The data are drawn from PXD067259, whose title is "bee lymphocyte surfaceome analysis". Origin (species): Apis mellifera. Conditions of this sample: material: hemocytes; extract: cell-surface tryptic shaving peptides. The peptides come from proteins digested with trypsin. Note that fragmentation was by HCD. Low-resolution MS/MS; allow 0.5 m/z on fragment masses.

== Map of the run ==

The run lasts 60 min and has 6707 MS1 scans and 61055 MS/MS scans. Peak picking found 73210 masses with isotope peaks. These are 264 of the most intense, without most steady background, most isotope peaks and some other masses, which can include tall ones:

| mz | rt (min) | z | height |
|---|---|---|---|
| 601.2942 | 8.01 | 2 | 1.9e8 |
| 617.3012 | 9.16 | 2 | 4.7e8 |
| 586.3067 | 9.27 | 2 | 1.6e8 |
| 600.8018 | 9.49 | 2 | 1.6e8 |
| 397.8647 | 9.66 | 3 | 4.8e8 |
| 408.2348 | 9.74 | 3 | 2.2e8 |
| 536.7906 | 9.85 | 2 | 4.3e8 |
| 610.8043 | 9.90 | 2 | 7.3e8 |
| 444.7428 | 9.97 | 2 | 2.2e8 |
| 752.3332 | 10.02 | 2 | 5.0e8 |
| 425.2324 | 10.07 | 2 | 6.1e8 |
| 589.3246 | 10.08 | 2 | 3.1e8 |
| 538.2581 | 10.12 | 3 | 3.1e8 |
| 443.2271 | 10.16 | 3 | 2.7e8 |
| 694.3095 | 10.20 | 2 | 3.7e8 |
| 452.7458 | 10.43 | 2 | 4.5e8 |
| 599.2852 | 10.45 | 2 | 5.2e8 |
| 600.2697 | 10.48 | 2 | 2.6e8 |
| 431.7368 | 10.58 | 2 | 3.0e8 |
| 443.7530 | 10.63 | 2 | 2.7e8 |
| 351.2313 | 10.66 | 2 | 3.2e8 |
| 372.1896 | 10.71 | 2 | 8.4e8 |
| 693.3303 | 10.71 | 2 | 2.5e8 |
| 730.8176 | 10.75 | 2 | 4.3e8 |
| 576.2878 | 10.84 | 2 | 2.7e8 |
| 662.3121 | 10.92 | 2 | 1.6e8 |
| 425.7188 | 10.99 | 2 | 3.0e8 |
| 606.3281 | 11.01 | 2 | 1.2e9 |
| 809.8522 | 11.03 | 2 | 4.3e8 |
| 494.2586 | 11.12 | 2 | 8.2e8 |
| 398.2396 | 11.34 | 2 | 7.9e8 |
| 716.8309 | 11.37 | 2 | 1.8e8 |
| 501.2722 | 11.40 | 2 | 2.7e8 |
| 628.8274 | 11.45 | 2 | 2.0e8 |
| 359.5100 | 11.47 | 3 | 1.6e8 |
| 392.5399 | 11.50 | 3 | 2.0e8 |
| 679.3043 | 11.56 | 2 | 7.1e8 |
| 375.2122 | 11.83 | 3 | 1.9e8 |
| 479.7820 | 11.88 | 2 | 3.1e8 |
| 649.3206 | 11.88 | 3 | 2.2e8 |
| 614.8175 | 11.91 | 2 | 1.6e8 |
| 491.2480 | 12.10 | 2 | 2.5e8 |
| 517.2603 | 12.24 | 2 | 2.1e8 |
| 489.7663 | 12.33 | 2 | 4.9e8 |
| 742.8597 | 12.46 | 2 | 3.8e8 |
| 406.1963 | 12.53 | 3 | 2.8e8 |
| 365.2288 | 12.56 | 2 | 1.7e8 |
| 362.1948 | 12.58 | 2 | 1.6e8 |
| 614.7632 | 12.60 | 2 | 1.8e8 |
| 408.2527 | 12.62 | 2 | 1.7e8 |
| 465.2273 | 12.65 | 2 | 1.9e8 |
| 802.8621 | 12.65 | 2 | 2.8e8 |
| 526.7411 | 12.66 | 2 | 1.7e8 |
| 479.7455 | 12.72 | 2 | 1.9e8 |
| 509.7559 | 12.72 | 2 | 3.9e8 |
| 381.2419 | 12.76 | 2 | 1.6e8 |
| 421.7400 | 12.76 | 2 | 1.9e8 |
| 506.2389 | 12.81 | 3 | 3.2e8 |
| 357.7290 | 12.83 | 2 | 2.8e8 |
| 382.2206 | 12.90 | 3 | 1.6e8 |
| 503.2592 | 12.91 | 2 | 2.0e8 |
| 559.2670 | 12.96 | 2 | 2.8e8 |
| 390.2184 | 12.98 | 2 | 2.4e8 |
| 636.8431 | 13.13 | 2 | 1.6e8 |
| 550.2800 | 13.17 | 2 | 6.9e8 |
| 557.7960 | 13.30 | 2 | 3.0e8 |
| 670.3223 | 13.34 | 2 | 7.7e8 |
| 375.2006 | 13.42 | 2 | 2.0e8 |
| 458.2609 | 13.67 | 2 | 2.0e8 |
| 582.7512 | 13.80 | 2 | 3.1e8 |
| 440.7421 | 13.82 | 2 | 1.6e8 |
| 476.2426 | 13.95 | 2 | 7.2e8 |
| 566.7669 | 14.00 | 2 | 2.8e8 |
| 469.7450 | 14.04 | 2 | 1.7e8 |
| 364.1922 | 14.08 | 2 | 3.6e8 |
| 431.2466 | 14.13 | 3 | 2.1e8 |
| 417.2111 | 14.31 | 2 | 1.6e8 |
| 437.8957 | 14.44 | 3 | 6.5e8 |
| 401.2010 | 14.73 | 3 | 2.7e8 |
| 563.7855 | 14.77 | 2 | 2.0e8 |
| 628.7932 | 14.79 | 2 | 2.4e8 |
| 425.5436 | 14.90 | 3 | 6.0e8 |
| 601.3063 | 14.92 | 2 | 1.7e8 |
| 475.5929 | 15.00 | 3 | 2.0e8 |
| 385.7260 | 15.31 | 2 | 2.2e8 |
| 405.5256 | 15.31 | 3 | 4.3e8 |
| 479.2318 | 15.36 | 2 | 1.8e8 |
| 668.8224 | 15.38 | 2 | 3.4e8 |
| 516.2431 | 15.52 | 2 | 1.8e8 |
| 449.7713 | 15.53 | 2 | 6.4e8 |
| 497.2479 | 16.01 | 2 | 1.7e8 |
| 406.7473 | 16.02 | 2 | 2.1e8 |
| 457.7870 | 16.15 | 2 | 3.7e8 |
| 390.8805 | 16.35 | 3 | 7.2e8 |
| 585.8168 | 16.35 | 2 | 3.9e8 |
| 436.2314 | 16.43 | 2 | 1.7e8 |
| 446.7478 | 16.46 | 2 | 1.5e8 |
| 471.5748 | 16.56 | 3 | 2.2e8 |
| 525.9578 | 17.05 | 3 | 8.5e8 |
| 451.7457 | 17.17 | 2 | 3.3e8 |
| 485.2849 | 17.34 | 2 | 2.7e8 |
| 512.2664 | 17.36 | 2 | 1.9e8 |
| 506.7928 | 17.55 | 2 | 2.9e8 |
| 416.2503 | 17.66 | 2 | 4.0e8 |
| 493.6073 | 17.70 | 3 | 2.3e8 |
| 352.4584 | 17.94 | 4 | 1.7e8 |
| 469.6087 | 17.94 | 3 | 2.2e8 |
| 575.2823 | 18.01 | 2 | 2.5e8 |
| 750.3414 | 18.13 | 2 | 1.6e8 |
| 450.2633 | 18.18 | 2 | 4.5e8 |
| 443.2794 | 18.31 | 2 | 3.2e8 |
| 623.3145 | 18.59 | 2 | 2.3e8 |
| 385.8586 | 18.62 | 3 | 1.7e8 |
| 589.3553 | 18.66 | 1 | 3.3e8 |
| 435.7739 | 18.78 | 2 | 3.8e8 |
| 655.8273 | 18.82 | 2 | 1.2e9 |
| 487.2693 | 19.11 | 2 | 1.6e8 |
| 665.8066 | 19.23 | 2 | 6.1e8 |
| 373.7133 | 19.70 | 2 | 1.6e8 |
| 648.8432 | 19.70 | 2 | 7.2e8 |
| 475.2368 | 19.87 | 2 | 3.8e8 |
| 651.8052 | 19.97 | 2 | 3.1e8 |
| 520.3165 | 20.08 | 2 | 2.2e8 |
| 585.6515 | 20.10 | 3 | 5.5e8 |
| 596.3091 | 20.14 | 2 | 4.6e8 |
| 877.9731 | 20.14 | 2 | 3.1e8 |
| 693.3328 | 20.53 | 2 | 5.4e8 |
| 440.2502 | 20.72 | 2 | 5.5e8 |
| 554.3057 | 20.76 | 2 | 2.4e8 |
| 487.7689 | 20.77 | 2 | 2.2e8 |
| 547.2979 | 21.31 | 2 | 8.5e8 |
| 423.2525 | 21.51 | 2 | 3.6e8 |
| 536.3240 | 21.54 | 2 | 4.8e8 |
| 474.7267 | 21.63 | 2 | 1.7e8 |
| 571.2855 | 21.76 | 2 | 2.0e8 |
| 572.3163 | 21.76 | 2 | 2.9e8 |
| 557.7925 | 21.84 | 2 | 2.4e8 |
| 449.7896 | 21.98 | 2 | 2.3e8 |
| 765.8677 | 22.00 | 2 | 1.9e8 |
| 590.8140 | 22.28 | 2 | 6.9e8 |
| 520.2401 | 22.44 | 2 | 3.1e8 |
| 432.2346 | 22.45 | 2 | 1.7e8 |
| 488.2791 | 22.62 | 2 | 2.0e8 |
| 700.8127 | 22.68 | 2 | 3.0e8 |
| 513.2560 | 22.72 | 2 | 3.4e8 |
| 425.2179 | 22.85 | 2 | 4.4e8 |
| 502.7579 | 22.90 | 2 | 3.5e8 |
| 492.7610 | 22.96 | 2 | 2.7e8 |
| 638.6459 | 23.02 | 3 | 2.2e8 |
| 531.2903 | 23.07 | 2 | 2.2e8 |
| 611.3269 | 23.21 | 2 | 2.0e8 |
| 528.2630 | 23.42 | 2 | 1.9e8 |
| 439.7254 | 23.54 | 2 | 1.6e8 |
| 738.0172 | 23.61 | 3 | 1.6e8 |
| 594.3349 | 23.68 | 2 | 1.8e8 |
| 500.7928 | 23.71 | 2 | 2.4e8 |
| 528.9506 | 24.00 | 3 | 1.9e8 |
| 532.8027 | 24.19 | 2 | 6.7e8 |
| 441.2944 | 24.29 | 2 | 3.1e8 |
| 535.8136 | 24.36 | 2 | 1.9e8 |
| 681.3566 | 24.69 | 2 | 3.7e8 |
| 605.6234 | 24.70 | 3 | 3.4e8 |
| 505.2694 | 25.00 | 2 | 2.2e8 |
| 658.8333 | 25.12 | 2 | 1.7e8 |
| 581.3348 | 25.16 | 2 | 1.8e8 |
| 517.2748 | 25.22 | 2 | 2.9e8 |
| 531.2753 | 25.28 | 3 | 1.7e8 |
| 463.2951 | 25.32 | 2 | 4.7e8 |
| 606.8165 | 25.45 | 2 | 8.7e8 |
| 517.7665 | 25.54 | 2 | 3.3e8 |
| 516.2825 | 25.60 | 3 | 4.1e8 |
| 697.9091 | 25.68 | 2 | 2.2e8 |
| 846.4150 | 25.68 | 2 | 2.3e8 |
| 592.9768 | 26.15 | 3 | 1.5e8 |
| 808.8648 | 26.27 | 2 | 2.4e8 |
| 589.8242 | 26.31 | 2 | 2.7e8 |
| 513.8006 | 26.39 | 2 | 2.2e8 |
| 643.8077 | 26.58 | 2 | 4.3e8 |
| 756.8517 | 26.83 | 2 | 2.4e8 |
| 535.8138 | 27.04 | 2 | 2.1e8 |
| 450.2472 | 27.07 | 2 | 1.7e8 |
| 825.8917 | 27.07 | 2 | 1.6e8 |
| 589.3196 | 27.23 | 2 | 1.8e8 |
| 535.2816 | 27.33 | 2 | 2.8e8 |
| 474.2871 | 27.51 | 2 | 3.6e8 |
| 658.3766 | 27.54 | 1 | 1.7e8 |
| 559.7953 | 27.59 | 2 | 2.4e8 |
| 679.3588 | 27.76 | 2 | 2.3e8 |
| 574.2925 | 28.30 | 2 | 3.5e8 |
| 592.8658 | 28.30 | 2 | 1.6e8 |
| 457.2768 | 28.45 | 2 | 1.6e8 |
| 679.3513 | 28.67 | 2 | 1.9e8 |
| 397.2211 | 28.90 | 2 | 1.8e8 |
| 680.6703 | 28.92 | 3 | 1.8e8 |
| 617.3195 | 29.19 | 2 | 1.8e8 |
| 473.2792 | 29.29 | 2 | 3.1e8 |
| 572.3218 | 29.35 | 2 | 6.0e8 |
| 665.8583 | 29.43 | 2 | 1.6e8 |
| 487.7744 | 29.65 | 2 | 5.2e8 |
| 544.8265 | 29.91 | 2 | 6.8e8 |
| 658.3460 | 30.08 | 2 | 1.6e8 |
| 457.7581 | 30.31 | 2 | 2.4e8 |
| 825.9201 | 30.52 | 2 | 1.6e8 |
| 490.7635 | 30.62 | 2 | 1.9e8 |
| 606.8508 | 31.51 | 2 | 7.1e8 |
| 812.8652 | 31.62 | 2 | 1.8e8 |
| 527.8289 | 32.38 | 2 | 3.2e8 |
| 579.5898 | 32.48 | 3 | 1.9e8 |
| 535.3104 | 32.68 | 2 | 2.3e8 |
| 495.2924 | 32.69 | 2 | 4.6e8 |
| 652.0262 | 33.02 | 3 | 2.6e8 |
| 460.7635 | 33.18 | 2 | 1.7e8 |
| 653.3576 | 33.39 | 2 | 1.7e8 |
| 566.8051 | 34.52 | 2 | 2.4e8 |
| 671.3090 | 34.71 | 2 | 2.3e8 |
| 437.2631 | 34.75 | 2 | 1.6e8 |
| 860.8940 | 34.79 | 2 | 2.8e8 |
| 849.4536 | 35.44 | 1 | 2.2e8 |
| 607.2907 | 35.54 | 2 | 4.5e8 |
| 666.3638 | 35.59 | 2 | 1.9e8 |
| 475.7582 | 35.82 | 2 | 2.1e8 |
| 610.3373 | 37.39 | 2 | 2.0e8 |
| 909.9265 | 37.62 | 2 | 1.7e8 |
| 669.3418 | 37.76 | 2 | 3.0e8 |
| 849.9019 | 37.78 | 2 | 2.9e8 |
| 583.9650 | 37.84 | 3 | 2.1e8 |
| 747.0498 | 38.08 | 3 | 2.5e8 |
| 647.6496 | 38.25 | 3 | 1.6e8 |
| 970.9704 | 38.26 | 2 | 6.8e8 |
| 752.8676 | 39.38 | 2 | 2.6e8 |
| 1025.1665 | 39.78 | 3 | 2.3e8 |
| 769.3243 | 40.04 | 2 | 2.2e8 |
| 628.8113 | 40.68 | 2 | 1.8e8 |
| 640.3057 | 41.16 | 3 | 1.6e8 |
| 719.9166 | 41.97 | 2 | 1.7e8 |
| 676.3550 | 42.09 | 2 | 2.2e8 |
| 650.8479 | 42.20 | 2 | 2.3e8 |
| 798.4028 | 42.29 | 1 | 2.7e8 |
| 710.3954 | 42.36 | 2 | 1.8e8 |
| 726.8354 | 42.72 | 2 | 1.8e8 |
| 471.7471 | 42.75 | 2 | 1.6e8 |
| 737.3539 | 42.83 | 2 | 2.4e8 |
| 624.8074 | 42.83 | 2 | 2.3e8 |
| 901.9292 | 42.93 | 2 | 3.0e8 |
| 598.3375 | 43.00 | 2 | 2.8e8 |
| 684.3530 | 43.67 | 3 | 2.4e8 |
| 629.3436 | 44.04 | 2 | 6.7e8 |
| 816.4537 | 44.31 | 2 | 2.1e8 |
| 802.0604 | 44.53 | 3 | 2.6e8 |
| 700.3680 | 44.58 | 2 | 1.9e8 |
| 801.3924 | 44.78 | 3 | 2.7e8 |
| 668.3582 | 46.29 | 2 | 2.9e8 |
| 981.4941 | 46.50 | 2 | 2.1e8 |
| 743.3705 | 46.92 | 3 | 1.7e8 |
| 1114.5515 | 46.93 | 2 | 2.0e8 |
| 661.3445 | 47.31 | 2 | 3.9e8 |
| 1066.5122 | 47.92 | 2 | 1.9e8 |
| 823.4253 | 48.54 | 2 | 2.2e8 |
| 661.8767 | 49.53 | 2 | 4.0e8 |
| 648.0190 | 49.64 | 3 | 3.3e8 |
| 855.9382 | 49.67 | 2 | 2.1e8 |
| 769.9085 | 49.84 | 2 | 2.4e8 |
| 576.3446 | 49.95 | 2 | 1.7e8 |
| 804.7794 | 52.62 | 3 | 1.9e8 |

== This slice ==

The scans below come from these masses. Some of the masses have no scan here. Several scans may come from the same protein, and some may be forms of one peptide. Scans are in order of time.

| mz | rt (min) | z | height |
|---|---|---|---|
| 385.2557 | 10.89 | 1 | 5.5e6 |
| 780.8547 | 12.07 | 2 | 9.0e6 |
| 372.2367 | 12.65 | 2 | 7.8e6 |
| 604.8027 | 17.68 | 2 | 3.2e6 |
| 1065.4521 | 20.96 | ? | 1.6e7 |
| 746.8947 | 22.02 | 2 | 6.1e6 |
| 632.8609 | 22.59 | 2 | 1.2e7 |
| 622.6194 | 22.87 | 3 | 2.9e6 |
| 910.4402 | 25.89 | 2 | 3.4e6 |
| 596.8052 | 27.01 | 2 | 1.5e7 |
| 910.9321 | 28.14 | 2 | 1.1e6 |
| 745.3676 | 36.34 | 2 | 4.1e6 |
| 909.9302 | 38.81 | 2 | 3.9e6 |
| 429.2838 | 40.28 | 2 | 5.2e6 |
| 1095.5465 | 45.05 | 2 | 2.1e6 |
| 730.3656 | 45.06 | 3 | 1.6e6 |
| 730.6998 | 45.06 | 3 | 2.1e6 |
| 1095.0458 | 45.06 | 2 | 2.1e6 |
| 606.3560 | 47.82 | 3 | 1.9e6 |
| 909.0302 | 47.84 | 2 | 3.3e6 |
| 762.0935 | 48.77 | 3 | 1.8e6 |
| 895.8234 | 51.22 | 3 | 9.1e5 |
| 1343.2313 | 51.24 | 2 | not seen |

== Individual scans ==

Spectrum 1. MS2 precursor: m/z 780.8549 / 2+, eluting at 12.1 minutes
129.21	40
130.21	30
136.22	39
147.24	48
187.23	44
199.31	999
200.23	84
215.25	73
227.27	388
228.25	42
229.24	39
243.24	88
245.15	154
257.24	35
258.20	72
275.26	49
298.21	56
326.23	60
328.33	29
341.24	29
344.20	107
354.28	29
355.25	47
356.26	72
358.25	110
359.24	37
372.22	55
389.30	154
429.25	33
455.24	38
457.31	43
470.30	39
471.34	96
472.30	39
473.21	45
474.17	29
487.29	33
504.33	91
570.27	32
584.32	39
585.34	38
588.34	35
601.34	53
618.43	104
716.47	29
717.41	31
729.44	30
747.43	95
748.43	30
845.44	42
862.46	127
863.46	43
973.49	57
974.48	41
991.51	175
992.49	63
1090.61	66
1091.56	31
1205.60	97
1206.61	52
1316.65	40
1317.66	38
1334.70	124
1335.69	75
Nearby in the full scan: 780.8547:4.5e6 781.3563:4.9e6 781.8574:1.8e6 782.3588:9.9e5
Ions assigned: 147.24 (y1) | 275.26 (y2) | 389.30 (y3) | 504.33 (y4) | 618.43 (y5) | 747.43 (y6) | 862.46 (y7) | 991.51 (y8) | 1090.61 (y9) | 1205.60 (y10) | 1334.70 (y11) | 227.27 (b2) | 356.26 (b3) | 471.34 (b4) | 570.27 (b5) | 129.21 (y1-H2O) | 257.24 (y2-H2O) | 258.20 (y2-NH3) | 372.22 (y3-NH3) | 601.34 (y5-NH3) | 729.44 (y6-H2O) | 845.44 (y7-NH3) | 973.49 (y8-H2O) | 1316.65 (y11-H2O) | 199.31 (a2) | 328.33 (a3) | 472.30 (b4 13C) | 748.43 (y6 13C) | 863.46 (y7 13C) | 992.49 (y8 13C) | 1091.56 (y9 13C) | 1206.61 (y10 13C) | 1335.69 (y11 13C)
Matches:
- LIEDVEDENDNQK (99%)
Source protein: Uncharacterized protein LOC412607 isoform X1 (LOC412607, A0A7M7LR70)

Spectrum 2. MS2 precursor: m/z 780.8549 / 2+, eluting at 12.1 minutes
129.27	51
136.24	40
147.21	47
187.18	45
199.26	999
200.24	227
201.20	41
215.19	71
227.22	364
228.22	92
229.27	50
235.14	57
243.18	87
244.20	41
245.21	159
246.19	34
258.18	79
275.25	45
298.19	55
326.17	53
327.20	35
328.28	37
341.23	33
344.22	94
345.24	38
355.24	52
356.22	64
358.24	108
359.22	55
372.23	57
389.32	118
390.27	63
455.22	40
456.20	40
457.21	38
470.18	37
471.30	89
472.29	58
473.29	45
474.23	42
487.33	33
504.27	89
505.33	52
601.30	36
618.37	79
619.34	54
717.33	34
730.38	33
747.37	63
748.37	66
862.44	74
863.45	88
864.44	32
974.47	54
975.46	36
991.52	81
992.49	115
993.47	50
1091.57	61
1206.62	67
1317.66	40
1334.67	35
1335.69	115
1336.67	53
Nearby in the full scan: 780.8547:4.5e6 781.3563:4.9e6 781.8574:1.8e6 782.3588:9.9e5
Same precursor as scan 1 and at about the same time. Shared peaks include scan 1's y2, y3, y4, y5, y6, y7, y8 and y11.
Ions assigned: 147.21 (y1) | 275.25 (y2) | 389.32 (y3) | 504.27 (y4) | 618.37 (y5) | 747.37 (y6) | 862.44 (y7) | 991.52 (y8) | 1334.67 (y11) | 227.22 (b2) | 356.22 (b3) | 471.30 (b4) | 258.18 (y2-NH3) | 372.23 (y3-NH3) | 601.30 (y5-NH3) | 730.38 (y6-NH3) | 974.47 (y8-NH3) | 199.26 (a2) | 328.28 (a3) | 975.46 (y8-NH3 13C)
Matches:
- LIEDVEDENDNQK (99%)
Source protein: Uncharacterized protein LOC412607 isoform X1 (LOC412607, A0A7M7LR70)

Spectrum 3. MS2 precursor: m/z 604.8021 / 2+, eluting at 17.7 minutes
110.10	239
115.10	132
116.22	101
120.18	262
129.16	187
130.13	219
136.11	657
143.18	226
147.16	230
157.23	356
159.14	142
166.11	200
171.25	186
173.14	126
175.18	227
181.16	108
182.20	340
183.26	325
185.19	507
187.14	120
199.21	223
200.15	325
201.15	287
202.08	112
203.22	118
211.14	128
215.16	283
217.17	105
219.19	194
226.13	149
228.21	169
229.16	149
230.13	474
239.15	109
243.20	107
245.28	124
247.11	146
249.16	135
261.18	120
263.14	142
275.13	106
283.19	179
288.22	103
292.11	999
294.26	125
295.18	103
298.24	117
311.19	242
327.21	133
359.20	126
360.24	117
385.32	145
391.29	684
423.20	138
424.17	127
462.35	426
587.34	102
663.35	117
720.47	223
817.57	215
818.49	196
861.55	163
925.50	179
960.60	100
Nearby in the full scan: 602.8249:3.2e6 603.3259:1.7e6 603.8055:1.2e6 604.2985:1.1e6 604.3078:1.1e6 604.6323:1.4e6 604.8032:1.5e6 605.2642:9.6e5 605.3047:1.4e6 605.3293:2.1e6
Ions assigned: 147.16 (y1) | 294.26 (y2) | 462.35 (y4) | 663.35 (y6) | 925.50 (y8) | 185.19 (b2) | 129.16 (y1-H2O) | 130.13 (y1-NH3) | 157.23 (a2) | 120.18 (imm. F)
Matches:
- IAVDM(ox)SNPAFK (90%)
Source protein: Uncharacterized protein LOC412607 isoform X1 (LOC412607, A0A7M7LR70)

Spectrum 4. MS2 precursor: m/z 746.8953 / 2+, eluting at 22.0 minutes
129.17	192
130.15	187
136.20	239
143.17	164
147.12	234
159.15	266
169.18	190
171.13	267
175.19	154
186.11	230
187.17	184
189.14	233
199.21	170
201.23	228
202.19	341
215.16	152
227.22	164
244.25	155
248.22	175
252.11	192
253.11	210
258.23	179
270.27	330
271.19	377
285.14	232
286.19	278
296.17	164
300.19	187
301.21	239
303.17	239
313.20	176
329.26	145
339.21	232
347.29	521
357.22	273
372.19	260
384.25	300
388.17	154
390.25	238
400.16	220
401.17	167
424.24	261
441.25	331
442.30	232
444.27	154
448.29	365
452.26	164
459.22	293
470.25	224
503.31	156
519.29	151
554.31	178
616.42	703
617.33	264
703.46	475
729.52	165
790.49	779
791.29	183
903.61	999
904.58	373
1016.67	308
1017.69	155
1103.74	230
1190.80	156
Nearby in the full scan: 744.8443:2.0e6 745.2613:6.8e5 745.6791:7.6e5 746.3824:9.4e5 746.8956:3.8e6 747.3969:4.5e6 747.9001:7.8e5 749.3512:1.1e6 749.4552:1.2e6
Ions assigned: 147.12 (y1) | 347.29 (y3) | 448.29 (y4) | 519.29 (y5) | 616.42 (y6) | 790.49 (y8) | 903.61 (y9) | 1016.67 (y10) | 1103.74 (y11) | 1190.80 (y12) | 189.14 (b2) | 303.17 (b3) | 390.25 (b4) | 129.17 (y1-H2O) | 329.26 (y3-H2O) | 171.13 (b2-H2O) | 285.14 (b3-H2O) | 286.19 (b3-NH3) | 372.19 (b4-H2O) | 459.22 (b5-H2O) | 703.46 (y7 or b7) | 617.33 (y6 13C) | 791.29 (y8 13C) | 904.58 (y9 13C) | 1017.69 (y10 13C)
Matches:
- STNSSIISSPATSIK (99%)
Source protein: Uncharacterized protein LOC412607 isoform X1 (LOC412607, A0A7M7LR70)

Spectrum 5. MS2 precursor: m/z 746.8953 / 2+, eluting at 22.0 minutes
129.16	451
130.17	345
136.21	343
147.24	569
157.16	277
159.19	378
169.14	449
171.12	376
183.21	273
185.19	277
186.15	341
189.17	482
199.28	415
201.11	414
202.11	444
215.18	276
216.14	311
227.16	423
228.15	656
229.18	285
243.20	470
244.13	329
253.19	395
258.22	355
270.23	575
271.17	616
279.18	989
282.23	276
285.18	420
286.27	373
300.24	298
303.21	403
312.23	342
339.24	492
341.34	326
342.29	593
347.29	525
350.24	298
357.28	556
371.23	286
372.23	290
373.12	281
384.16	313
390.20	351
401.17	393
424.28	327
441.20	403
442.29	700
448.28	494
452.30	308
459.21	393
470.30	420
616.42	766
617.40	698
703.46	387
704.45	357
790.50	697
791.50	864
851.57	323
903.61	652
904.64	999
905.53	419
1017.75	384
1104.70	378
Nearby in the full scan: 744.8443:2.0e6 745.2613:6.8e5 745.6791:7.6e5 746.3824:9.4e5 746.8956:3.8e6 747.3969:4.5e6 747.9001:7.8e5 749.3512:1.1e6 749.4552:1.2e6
Same precursor as scan 4 and at about the same time. Recurring here: that scan's b3, b4, y1, y3, y4, y6, y8 and y9.
Ions assigned: 147.24 (y1) | 347.29 (y3) | 448.28 (y4) | 616.42 (y6) | 790.50 (y8) | 903.61 (y9) | 452.30 (y9 2+) | 189.17 (b2) | 303.21 (b3) | 390.20 (b4) | 129.16 (y1-H2O) | 171.12 (b2-H2O) | 285.18 (b3-H2O) | 372.23 (b4-H2O) | 459.21 (b5-H2O) | 703.46 (y7 or b7)
Matches:
- STNSSIISSPATSIK (99%)
Source protein: Uncharacterized protein LOC412607 isoform X1 (LOC412607, A0A7M7LR70)

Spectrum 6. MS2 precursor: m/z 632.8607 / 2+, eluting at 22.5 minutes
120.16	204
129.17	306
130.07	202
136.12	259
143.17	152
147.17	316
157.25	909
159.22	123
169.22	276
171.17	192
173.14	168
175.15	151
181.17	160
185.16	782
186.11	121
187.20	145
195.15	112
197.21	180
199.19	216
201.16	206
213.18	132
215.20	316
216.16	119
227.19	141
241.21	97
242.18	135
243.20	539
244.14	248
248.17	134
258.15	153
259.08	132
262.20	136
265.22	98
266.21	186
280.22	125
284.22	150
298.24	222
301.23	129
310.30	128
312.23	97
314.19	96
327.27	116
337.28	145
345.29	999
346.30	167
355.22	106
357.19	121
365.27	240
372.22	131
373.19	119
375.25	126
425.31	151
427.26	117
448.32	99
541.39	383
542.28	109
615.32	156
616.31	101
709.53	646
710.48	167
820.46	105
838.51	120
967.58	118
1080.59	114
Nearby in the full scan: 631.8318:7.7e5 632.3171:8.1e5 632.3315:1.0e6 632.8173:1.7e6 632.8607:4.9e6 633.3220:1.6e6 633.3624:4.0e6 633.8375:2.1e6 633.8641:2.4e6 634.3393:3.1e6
Ions assigned: 147.17 (y1) | 248.17 (y2) | 345.29 (y3) | 541.39 (y5) | 709.53 (y7) | 355.22 (y7 2+) | 838.51 (y8) | 967.58 (y9) | 1080.59 (y10) | 185.16 (b2) | 298.24 (b3) | 427.26 (b4) | 129.17 (y1-H2O) | 327.27 (y3-H2O) | 820.46 (y8-H2O) | 280.22 (b3-H2O) | 157.25 (a2) | 542.28 (y5 13C) | 710.48 (y7 13C)
Matches:
- AIIEEPAPVPTK (99%)
Source protein: Uncharacterized protein LOC412607 isoform X1 (LOC412607, A0A7M7LR70)

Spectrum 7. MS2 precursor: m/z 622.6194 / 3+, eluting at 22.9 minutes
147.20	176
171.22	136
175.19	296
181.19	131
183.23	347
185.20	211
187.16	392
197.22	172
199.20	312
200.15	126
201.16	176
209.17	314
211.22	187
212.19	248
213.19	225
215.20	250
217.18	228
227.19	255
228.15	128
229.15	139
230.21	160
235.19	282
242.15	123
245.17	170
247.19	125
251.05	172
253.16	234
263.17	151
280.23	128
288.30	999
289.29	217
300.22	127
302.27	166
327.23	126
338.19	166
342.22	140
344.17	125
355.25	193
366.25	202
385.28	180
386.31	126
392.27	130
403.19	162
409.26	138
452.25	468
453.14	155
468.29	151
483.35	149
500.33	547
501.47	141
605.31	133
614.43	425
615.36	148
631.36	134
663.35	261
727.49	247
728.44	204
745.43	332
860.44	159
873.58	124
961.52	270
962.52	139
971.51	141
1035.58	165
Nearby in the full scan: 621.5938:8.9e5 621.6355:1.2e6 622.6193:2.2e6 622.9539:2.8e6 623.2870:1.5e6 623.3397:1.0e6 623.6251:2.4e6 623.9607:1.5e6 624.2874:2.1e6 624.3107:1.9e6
Ions assigned: 175.19 (y1) | 288.30 (y2) | 403.19 (y3) | 500.33 (y4) | 631.36 (y5) | 745.43 (y6) | 860.44 (y7) | 961.52 (y8) | 209.17 (b2) | 338.19 (b3) | 452.25 (b4) | 663.35 (b6) | 385.28 (y3-H2O) | 483.35 (y4-NH3) | 181.19 (a2) | 453.14 (b4 13C) | 501.47 (y4 13C) | 962.52 (y8 13C)
Matches:
- AHENPNLETDNMPDLR (99%)
Source protein: Uncharacterized protein LOC412607 isoform X1 (LOC412607, A0A7M7LR70)

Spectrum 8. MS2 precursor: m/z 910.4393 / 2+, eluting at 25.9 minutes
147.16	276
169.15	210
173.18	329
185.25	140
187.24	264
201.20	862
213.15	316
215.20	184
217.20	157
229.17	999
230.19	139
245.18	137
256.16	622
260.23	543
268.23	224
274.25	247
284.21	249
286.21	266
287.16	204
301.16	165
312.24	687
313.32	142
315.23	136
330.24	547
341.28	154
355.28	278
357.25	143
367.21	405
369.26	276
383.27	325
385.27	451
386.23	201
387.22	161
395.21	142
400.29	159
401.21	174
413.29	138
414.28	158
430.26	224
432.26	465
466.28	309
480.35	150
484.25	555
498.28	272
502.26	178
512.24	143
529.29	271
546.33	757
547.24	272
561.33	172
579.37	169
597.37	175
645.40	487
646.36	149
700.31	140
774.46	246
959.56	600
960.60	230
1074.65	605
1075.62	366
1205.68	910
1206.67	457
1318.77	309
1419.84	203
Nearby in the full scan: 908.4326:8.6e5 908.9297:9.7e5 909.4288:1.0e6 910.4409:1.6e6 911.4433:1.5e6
Ions assigned: 147.16 (y1) | 260.23 (y2) | 432.26 (y4) | 546.33 (y5) | 645.40 (y6) | 774.46 (y7) | 959.56 (y9) | 480.35 (y9 2+) | 1074.65 (y10) | 1205.68 (y11) | 1318.77 (y12) | 1419.84 (y13) | 229.17 (b2) | 330.24 (b3) | 401.21 (b4) | 502.26 (b5) | 357.25 (y3-H2O) | 414.28 (y4-H2O) | 529.29 (y5-NH3) | 312.24 (b3-H2O) | 383.27 (b4-H2O) | 484.25 (b5-H2O) | 597.37 (b6-H2O) | 201.20 (a2) | 547.24 (y5 13C) | 646.36 (y6 13C) | 960.60 (y9 13C) | 1075.62 (y10 13C) | 1206.67 (y11 13C)
Matches:
- VETATIMDGQEVNGDIK (99%)
Source protein: Uncharacterized protein LOC412607 isoform X1 (LOC412607, A0A7M7LR70)

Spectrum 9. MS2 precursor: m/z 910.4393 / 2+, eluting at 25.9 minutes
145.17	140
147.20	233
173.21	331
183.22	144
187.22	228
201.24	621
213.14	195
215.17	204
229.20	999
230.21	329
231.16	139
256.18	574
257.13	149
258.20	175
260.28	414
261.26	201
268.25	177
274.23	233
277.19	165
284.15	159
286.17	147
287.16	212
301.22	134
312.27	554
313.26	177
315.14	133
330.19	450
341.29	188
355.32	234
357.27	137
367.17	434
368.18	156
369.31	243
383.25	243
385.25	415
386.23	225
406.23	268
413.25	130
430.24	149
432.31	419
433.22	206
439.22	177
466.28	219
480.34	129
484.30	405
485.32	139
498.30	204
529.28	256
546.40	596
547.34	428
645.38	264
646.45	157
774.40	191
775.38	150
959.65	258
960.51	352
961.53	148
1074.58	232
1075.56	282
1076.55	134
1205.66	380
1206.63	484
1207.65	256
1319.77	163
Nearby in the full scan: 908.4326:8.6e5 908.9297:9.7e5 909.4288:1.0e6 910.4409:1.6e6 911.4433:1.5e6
Same precursor as scan 8 and at about the same time. Shared peaks include scan 8's y4, y5, y6, y7, y9, y9 2+, y10 and y11.
Ions assigned: 147.20 (y1) | 260.28 (y2) | 432.31 (y4) | 546.40 (y5) | 645.38 (y6) | 774.40 (y7) | 959.65 (y9) | 480.34 (y9 2+) | 1074.58 (y10) | 1205.66 (y11) | 229.20 (b2) | 330.19 (b3) | 357.27 (y3-H2O) | 312.27 (b3-H2O) | 383.25 (b4-H2O) | 484.30 (b5-H2O) | 201.24 (a2) | 485.32 (b5-H2O 13C)
Matches:
- VETATIMDGQEVNGDIK (99%)
Source protein: Uncharacterized protein LOC412607 isoform X1 (LOC412607, A0A7M7LR70)

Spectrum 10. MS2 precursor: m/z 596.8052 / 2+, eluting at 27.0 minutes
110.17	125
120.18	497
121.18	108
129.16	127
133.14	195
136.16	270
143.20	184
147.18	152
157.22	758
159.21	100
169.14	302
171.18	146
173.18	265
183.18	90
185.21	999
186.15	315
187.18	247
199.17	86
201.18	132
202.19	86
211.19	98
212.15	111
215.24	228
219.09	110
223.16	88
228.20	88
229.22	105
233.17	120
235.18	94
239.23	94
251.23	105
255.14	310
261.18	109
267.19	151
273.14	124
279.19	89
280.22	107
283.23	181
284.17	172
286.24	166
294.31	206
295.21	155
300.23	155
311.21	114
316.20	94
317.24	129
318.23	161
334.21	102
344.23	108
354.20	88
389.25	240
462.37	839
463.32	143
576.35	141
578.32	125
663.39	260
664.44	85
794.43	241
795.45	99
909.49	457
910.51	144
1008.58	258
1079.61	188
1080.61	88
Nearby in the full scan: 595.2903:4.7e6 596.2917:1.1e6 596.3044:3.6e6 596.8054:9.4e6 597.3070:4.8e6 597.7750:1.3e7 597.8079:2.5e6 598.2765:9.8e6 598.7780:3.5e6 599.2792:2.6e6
Compared with scan 3, this peptide measures about 15.99 Da lighter. Recurring here: scan 3's b2, y1, y2, y4 and y6. Shifted by that mass: scan 3's y8 to 909.49.
Ions assigned: 147.18 (y1) | 294.31 (y2) | 462.37 (y4) | 576.35 (y5) | 663.39 (y6) | 794.43 (y7) | 909.49 (y8) | 1008.58 (y9) | 1079.61 (y10) | 185.21 (b2) | 129.16 (y1-H2O) | 157.22 (a2) | 120.18 (imm. F) | 463.32 (y4 13C) | 664.44 (y6 13C) | 795.45 (y7 13C) | 910.51 (y8 13C) | 1080.61 (y10 13C)
Matches:
- IAVDMSNPAFK (99%)
Source protein: Uncharacterized protein LOC412607 isoform X1 (LOC412607, A0A7M7LR70)

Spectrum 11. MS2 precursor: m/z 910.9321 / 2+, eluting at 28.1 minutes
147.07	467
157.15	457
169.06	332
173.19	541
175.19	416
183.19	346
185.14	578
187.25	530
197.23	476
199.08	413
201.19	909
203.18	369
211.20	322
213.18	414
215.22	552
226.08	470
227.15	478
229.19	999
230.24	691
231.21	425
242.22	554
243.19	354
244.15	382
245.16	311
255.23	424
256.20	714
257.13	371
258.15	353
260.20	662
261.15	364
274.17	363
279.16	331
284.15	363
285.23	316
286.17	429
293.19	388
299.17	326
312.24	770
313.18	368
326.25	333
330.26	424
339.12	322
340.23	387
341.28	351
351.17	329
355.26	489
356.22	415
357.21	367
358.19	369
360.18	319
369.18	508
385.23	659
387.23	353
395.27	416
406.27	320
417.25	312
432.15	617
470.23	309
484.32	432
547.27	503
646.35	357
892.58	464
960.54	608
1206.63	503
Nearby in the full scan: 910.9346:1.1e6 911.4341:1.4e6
Against scan 8, the neutral mass is about 0.99 Da heavier. The peaks in common include scan 8's b2, b3, y1, y2 and y4.
Ions assigned: 147.07 (y1) | 260.20 (y2) | 432.15 (y4) | 547.27 (y5) | 646.35 (y6) | 960.54 (y9) | 1206.63 (y11) | 229.19 (b2) | 330.26 (b3) | 242.22 (y2-H2O) | 201.19 (a2)
Matches:
- VETATIMDGQEVN(deam)GDIK (98%)
Source protein: Uncharacterized protein LOC412607 isoform X1 (LOC412607, A0A7M7LR70)

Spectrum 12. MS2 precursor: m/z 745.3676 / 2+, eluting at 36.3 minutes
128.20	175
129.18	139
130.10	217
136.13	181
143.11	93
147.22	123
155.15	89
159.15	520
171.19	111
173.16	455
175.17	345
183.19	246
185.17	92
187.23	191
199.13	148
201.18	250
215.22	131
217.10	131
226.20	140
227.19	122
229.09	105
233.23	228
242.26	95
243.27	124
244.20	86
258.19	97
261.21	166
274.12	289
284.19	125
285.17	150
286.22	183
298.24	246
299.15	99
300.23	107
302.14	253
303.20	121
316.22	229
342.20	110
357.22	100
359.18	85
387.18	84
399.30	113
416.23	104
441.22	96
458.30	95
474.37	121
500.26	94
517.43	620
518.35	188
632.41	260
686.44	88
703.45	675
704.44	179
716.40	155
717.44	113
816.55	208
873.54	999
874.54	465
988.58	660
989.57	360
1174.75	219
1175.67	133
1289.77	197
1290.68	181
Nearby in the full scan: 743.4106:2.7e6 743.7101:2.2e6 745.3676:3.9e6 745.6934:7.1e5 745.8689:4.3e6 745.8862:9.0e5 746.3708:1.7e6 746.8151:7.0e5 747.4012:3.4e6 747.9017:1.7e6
Ions assigned: 175.17 (y1) | 416.23 (y3) | 517.43 (y4) | 632.41 (y5) | 703.45 (y6) | 816.55 (y7) | 873.54 (y8) | 988.58 (y9) | 1174.75 (y10) | 1289.77 (y11) | 201.18 (b2) | 316.22 (b3) | 285.17 (y2-H2O) | 286.22 (y2-NH3) | 399.30 (y3-NH3) | 686.44 (y6-NH3) | 183.19 (b2-H2O) | 298.24 (b3-H2O) | 173.16 (a2) | 474.37 (a4) | 159.15 (imm. W) | 518.35 (y4 13C) | 704.44 (y6 13C) | 874.54 (y8 13C) | 989.57 (y9 13C) | 1175.67 (y10 13C) | 1290.68 (y11 13C)
Matches:
- VTDWDGLADTLQR (99%)
Source protein: Uncharacterized protein LOC412607 isoform X1 (LOC412607, A0A7M7LR70)

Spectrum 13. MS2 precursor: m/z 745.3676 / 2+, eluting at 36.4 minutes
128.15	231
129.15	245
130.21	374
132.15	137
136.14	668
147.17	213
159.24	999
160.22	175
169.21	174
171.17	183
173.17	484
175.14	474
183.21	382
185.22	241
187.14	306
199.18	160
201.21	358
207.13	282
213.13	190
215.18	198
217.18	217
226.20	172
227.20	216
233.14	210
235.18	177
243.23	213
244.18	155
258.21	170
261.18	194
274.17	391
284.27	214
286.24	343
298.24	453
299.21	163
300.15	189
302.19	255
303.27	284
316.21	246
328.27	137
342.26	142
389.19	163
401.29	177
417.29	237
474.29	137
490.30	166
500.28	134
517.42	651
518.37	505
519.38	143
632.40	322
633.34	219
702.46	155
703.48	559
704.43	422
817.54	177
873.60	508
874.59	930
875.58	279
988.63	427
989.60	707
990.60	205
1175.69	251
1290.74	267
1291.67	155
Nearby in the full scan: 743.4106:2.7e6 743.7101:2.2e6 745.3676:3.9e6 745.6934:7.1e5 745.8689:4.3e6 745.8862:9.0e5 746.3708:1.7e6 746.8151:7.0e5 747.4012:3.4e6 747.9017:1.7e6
Same precursor as scan 12 and at about the same time. Recurring here: that scan's b2, b3, y1, y4, y5, y6, y8 and y9.
Ions assigned: 175.14 (y1) | 303.27 (y2) | 517.42 (y4) | 632.40 (y5) | 703.48 (y6) | 873.60 (y8) | 988.63 (y9) | 201.21 (b2) | 316.21 (b3) | 286.24 (y2-NH3) | 500.28 (y4-NH3) | 183.21 (b2-H2O) | 298.24 (b3-H2O) | 173.17 (a2) | 474.29 (a4) | 159.24 (imm. W)
Matches:
- VTDWDGLADTLQR (99%)
Source protein: Uncharacterized protein LOC412607 isoform X1 (LOC412607, A0A7M7LR70)

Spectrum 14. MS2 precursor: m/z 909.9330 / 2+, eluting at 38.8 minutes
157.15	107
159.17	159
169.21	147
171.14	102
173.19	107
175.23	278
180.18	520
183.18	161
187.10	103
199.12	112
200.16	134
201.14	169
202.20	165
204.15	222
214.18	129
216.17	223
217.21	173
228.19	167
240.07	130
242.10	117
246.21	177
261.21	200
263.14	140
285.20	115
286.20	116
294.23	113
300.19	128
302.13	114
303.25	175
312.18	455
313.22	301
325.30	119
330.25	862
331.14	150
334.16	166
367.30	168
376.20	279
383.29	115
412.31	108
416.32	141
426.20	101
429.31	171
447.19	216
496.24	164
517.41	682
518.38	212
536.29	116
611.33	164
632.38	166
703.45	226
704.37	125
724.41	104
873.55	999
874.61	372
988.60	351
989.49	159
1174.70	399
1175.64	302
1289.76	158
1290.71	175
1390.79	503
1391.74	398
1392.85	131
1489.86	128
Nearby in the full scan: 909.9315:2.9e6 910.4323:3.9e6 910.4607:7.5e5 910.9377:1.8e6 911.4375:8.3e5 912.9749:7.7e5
Relative to scan 12, this peptide measures about 329.13 Da heavier. Recurring here: scan 12's y3, y4, y5, y6, y8, y9, y10 and y11.
Ions assigned: 175.23 (y1) | 303.25 (y2) | 416.32 (y3) | 517.41 (y4) | 632.38 (y5) | 703.45 (y6) | 873.55 (y8) | 988.60 (y9) | 1174.70 (y10) | 1289.76 (y11) | 1390.79 (y12) | 1489.86 (y13) | 202.20 (b2) | 330.25 (b3) | 429.31 (b4) | 157.15 (y1-H2O) | 285.20 (y2-H2O) | 286.20 (y2-NH3) | 312.18 (b3-H2O) | 412.31 (b4-NH3) | 159.17 (imm. W) | 518.38 (y4 13C) | 704.37 (y6 13C) | 874.61 (y8 13C) | 989.49 (y9 13C) | 1175.64 (y10 13C) | 1391.74 (y12 13C)
Matches:
- NSQVTDWDGLADTLQR (99%)
Source protein: Uncharacterized protein LOC412607 isoform X1 (LOC412607, A0A7M7LR70)

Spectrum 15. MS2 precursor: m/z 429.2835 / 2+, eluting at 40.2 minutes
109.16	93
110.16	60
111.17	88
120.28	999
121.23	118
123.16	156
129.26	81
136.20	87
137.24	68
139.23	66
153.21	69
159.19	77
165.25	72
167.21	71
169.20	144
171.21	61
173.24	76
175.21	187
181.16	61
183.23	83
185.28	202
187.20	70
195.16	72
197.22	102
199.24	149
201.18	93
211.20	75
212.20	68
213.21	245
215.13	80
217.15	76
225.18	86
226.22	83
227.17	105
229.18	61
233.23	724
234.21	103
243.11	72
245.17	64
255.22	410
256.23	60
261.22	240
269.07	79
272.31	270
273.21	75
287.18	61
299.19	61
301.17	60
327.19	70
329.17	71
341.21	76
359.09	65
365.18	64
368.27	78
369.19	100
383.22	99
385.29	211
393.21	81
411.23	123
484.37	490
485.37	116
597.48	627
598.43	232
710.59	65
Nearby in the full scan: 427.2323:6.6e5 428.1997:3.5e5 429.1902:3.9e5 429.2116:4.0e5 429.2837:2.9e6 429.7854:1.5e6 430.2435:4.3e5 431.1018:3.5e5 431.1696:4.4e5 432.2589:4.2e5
Ions assigned: 175.21 (y1) | 272.31 (y2) | 385.29 (y3) | 484.37 (y4) | 597.48 (y5) | 710.59 (y6) | 261.22 (b2) | 255.22 (y2-NH3) | 368.27 (y3-NH3) | 243.11 (b2-H2O) | 233.23 (a2) | 485.37 (y4 13C) | 598.43 (y5 13C)
Matches:
- FLIVIPR (98%)
Source protein: Uncharacterized protein LOC412607 isoform X1 (LOC412607, A0A7M7LR70)

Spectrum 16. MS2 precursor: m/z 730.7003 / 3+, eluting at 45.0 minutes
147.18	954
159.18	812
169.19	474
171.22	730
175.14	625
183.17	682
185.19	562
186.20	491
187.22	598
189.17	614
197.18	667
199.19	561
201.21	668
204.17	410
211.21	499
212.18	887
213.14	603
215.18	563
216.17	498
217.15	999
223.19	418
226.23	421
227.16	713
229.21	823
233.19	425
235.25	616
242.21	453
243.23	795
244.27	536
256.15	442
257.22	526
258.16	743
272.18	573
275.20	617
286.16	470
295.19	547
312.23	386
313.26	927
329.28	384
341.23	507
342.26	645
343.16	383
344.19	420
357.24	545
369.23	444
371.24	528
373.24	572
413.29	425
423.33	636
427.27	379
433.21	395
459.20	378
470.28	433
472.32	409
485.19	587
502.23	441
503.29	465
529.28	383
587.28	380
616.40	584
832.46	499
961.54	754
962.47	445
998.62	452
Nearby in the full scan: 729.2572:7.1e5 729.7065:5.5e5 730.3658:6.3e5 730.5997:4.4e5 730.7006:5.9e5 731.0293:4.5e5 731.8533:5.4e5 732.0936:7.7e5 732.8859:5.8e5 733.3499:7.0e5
Ions assigned: 147.18 (y1) | 275.20 (y2) | 503.29 (y4) | 616.40 (y5) | 832.46 (y7) | 961.54 (y8) | 217.15 (b2) | 433.21 (b4) | 257.22 (y2-H2O) | 189.17 (a2) | 962.47 (y8 13C)
Matches:
- SETDSIGIPNTIESELEVQK picked at isotope +1 (99%)
Source protein: Uncharacterized protein LOC412607 isoform X1 (LOC412607, A0A7M7LR70)

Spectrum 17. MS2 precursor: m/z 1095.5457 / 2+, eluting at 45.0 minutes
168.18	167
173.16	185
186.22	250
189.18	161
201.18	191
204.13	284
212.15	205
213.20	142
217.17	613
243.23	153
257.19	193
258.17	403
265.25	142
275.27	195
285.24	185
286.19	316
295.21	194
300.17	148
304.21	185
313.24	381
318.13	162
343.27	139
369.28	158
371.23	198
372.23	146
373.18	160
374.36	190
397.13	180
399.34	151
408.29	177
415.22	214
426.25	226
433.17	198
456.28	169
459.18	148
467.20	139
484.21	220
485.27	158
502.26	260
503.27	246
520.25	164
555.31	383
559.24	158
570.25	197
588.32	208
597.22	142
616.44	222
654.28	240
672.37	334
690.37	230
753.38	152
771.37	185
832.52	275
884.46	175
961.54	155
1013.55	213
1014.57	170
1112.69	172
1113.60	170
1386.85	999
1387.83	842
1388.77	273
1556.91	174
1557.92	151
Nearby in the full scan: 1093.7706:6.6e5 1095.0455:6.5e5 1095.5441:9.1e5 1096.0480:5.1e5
Ions assigned: 275.27 (y2) | 374.36 (y3) | 616.44 (y5) | 832.52 (y7) | 961.54 (y8) | 588.32 (y10 2+) | 1386.85 (y12) | 1556.91 (y14) | 217.17 (b2) | 318.13 (b3) | 433.17 (b4) | 520.25 (b5) | 690.37 (b7) | 257.19 (y2-H2O) | 258.17 (y2-NH3) | 300.17 (b3-H2O) | 415.22 (b4-H2O) | 502.26 (b5-H2O) | 672.37 (b7-H2O) | 189.18 (a2) | 1387.83 (y12 13C) | 1557.92 (y14 13C)
Matches:
- SETDSIGIPNTIESELEVQK picked at isotope +1 (99%)
Source protein: Uncharacterized protein LOC412607 isoform X1 (LOC412607, A0A7M7LR70)

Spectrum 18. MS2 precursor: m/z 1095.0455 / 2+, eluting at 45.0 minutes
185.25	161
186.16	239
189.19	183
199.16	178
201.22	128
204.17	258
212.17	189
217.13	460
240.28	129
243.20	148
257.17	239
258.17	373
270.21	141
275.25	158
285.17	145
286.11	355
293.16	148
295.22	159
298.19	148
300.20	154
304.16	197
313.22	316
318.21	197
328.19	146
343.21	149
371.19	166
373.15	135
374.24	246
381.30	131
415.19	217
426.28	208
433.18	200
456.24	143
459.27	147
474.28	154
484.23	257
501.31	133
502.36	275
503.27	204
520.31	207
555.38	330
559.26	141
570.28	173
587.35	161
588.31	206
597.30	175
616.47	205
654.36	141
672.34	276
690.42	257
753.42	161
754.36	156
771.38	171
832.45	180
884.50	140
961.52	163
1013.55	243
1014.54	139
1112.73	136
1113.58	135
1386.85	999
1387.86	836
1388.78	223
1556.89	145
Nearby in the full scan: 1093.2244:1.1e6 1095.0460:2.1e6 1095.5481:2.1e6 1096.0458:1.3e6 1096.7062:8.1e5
Ions assigned: 275.25 (y2) | 374.24 (y3) | 616.47 (y5) | 832.45 (y7) | 961.52 (y8) | 588.31 (y10 2+) | 1386.85 (y12) | 1556.89 (y14) | 217.13 (b2) | 318.21 (b3) | 433.18 (b4) | 520.31 (b5) | 690.42 (b7) | 257.17 (y2-H2O) | 258.17 (y2-NH3) | 199.16 (b2-H2O) | 300.20 (b3-H2O) | 415.19 (b4-H2O) | 502.36 (b5-H2O) | 672.34 (b7-H2O) | 189.19 (a2) | 1387.86 (y12 13C)
Matches:
- SETDSIGIPNTIESELEVQK (99%)
Source protein: Uncharacterized protein LOC412607 isoform X1 (LOC412607, A0A7M7LR70)

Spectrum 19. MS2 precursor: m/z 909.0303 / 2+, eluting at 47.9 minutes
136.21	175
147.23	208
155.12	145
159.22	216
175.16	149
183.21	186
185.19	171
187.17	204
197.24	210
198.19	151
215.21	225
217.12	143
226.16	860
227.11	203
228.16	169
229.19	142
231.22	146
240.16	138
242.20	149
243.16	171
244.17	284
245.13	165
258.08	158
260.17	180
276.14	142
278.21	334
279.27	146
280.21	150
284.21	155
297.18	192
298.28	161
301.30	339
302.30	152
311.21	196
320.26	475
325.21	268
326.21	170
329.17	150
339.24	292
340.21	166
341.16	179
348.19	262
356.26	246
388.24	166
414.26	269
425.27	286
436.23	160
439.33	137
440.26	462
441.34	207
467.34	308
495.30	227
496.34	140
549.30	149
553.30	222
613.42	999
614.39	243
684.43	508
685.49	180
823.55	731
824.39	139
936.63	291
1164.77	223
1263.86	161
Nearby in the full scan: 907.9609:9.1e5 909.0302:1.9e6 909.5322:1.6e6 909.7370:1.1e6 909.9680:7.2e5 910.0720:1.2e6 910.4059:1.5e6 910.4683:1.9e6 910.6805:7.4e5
Ions assigned: 147.23 (y1) | 388.24 (y3) | 613.42 (y5) | 823.55 (y7) | 936.63 (y8) | 1164.77 (y10) | 1263.86 (y11) | 215.21 (b2) | 329.17 (b3) | 197.24 (b2-H2O) | 311.21 (b3-H2O) | 187.17 (a2) | 301.30 (a3) | 614.39 (y5 13C) | 824.39 (y7 13C)
Matches:
- LTNPQVDILPLPQLQK (99%)
Source protein: Uncharacterized protein LOC412607 isoform X1 (LOC412607, A0A7M7LR70)

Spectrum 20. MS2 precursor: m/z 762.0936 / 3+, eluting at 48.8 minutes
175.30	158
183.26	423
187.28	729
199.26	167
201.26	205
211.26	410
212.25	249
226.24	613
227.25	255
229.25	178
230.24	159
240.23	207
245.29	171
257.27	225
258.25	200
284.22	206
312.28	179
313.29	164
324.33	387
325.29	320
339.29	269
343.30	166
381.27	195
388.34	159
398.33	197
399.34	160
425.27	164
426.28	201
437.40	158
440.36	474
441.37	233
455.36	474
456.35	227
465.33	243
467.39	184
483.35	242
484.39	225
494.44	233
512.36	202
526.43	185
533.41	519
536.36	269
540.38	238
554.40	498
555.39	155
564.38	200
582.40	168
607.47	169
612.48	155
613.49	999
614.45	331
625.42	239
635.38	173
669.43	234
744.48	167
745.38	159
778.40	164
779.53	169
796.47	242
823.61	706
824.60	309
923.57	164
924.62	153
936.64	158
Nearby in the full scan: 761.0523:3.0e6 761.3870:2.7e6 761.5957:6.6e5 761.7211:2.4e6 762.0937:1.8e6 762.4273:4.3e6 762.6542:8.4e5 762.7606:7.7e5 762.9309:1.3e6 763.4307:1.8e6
Relative to scan 19, the neutral mass is about 467.21 Da heavier. The peaks in common include scan 19's y3, y5, y7 and y8. Shifted by that mass: that scan's b3 to 796.47 (b7 here).
Ions assigned: 388.34 (y3) | 613.49 (y5) | 823.61 (y7) | 936.64 (y8) | 796.47 (b7) | 564.38 (b5-NH3) | 778.40 (b7-H2O) | 229.25 (a2) | 257.27 (b2 or y2-H2O) | 614.45 (y5 13C) | 824.60 (y7 13C)
Matches:
- QQPNLTNPQVDILPLPQLQK (80%)
Source protein: Uncharacterized protein LOC412607 isoform X1 (LOC412607, A0A7M7LR70), if the peptide is right

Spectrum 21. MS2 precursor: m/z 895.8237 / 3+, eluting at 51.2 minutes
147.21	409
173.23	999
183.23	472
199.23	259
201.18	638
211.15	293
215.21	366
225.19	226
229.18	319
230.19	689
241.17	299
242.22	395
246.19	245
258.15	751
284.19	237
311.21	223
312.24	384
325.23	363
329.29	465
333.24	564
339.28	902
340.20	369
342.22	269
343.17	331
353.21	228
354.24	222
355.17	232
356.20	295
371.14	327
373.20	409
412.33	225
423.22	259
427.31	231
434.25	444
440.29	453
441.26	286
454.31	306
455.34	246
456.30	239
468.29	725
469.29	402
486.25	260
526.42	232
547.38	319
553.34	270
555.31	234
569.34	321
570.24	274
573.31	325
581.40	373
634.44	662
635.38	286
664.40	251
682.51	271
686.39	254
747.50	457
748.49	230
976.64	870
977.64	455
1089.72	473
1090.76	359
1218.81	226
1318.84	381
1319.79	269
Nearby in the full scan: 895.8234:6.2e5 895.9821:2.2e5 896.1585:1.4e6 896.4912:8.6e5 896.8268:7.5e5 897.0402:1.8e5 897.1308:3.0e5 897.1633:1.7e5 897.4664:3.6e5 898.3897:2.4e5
Ions assigned: 147.21 (y1) | 246.19 (y2) | 333.24 (y3) | 434.25 (y4) | 547.38 (y5) | 634.44 (y6) | 747.50 (y7) | 976.64 (y9) | 1089.72 (y10) | 1318.84 (y12) | 201.18 (b2) | 329.29 (b3) | 573.31 (b5) | 686.39 (b6) | 311.21 (b3-H2O) | 312.24 (b3-NH3) | 440.29 (b4-H2O) | 555.31 (b5-H2O) | 173.23 (a2) | 635.38 (y6 13C) | 748.49 (y7 13C) | 977.64 (y9 13C) | 1090.76 (y10 13C) | 1319.79 (y12 13C)
Matches:
- SLQEDLTPLQELTQLTQLSLTSVK (99%)
Source protein: Uncharacterized protein LOC412607 isoform X1 (LOC412607, A0A7M7LR70)

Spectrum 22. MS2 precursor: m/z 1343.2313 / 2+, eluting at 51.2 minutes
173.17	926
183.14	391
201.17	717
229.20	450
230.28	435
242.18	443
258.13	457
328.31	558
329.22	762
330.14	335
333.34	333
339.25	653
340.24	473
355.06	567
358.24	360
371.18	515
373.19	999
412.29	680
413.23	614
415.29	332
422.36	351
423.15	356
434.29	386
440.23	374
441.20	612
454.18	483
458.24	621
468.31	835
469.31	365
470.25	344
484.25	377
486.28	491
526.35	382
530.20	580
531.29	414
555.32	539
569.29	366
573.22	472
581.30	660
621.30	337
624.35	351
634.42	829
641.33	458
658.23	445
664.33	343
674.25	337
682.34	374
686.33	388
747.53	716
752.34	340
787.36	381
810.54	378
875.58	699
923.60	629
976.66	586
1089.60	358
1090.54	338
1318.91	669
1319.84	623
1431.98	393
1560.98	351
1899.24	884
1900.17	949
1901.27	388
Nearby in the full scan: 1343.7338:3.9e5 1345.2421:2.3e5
Same neutral mass as scan 21, at another charge and at about the same time. Recurring here: scan 21's b6, y3, y4, y6, y7, y9, y10 and y12.
Ions assigned: 333.34 (y3) | 434.29 (y4) | 634.42 (y6) | 747.53 (y7) | 875.58 (y8) | 976.66 (y9) | 1089.60 (y10) | 1318.91 (y12) | 1431.98 (y13) | 1560.98 (y14) | 1899.24 (y17) | 201.17 (b2) | 329.22 (b3) | 458.24 (b4) | 573.22 (b5) | 686.33 (b6) | 787.36 (b7) | 183.14 (b2-H2O) | 440.23 (b4-H2O) | 555.32 (b5-H2O) | 173.17 (a2) | 1319.84 (y12 13C) | 1900.17 (y17 13C)
Matches:
- SLQEDLTPLQELTQLTQLSLTSVK (99%)
Source protein: Uncharacterized protein LOC412607 isoform X1 (LOC412607, A0A7M7LR70)

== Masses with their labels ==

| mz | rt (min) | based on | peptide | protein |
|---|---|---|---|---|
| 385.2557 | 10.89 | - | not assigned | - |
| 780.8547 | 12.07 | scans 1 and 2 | LIEDVEDENDNQK | Uncharacterized protein LOC412607 isoform X1 (A0A7M7LR70) |
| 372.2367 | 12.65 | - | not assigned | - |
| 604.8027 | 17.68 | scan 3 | IAVDM(ox)SNPAFK | Uncharacterized protein LOC412607 isoform X1 (A0A7M7LR70) |
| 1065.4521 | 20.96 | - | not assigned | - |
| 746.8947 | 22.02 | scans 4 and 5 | STNSSIISSPATSIK | Uncharacterized protein LOC412607 isoform X1 (A0A7M7LR70) |
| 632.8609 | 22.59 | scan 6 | AIIEEPAPVPTK | Uncharacterized protein LOC412607 isoform X1 (A0A7M7LR70) |
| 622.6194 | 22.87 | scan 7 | AHENPNLETDNMPDLR | Uncharacterized protein LOC412607 isoform X1 (A0A7M7LR70) |
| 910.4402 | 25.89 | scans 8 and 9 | VETATIMDGQEVNGDIK | Uncharacterized protein LOC412607 isoform X1 (A0A7M7LR70) |
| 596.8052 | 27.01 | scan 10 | IAVDMSNPAFK | Uncharacterized protein LOC412607 isoform X1 (A0A7M7LR70) |
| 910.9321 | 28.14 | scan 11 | VETATIMDGQEVN(deam)GDIK | Uncharacterized protein LOC412607 isoform X1 (A0A7M7LR70) |
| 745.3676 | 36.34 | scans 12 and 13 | VTDWDGLADTLQR | Uncharacterized protein LOC412607 isoform X1 (A0A7M7LR70) |
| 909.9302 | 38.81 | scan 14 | NSQVTDWDGLADTLQR | Uncharacterized protein LOC412607 isoform X1 (A0A7M7LR70) |
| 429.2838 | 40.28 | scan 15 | FLIVIPR | Uncharacterized protein LOC412607 isoform X1 (A0A7M7LR70) |
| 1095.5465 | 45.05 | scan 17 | SETDSIGIPNTIESELEVQK picked at isotope +1 | Uncharacterized protein LOC412607 isoform X1 (A0A7M7LR70) |
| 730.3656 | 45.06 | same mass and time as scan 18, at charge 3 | SETDSIGIPNTIESELEVQK | Uncharacterized protein LOC412607 isoform X1 (A0A7M7LR70) |
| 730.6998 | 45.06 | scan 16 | SETDSIGIPNTIESELEVQK picked at isotope +1 | Uncharacterized protein LOC412607 isoform X1 (A0A7M7LR70) |
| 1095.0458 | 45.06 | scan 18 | SETDSIGIPNTIESELEVQK | Uncharacterized protein LOC412607 isoform X1 (A0A7M7LR70) |
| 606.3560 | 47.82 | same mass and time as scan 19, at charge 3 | LTNPQVDILPLPQLQK | Uncharacterized protein LOC412607 isoform X1 (A0A7M7LR70) |
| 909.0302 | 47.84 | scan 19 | LTNPQVDILPLPQLQK | Uncharacterized protein LOC412607 isoform X1 (A0A7M7LR70) |
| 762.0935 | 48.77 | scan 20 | QQPNLTNPQVDILPLPQLQK (uncertain) | Uncharacterized protein LOC412607 isoform X1 (A0A7M7LR70), if the peptide is right |
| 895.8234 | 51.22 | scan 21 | SLQEDLTPLQELTQLTQLSLTSVK | Uncharacterized protein LOC412607 isoform X1 (A0A7M7LR70) |
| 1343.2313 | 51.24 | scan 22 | SLQEDLTPLQELTQLTQLSLTSVK | Uncharacterized protein LOC412607 isoform X1 (A0A7M7LR70) |

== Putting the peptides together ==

- Scans 1, 2, 3, 4, 5, 6, 7, 8, 9, 10, 11, 12, 13, 14, 15, 16, 17, 18, 19, 21 and 22: 12 peptides of Uncharacterized protein LOC412607 isoform X1 (LOC412607, A0A7M7LR70). These scans cover residues 14-29, 34-50, 180-199, 207-221, 241-251, 354-365, 831-846, 870-876, 939-962, 1131-1143 and 1152-1167 of its 1199 residues. Scan 20 may belong here too.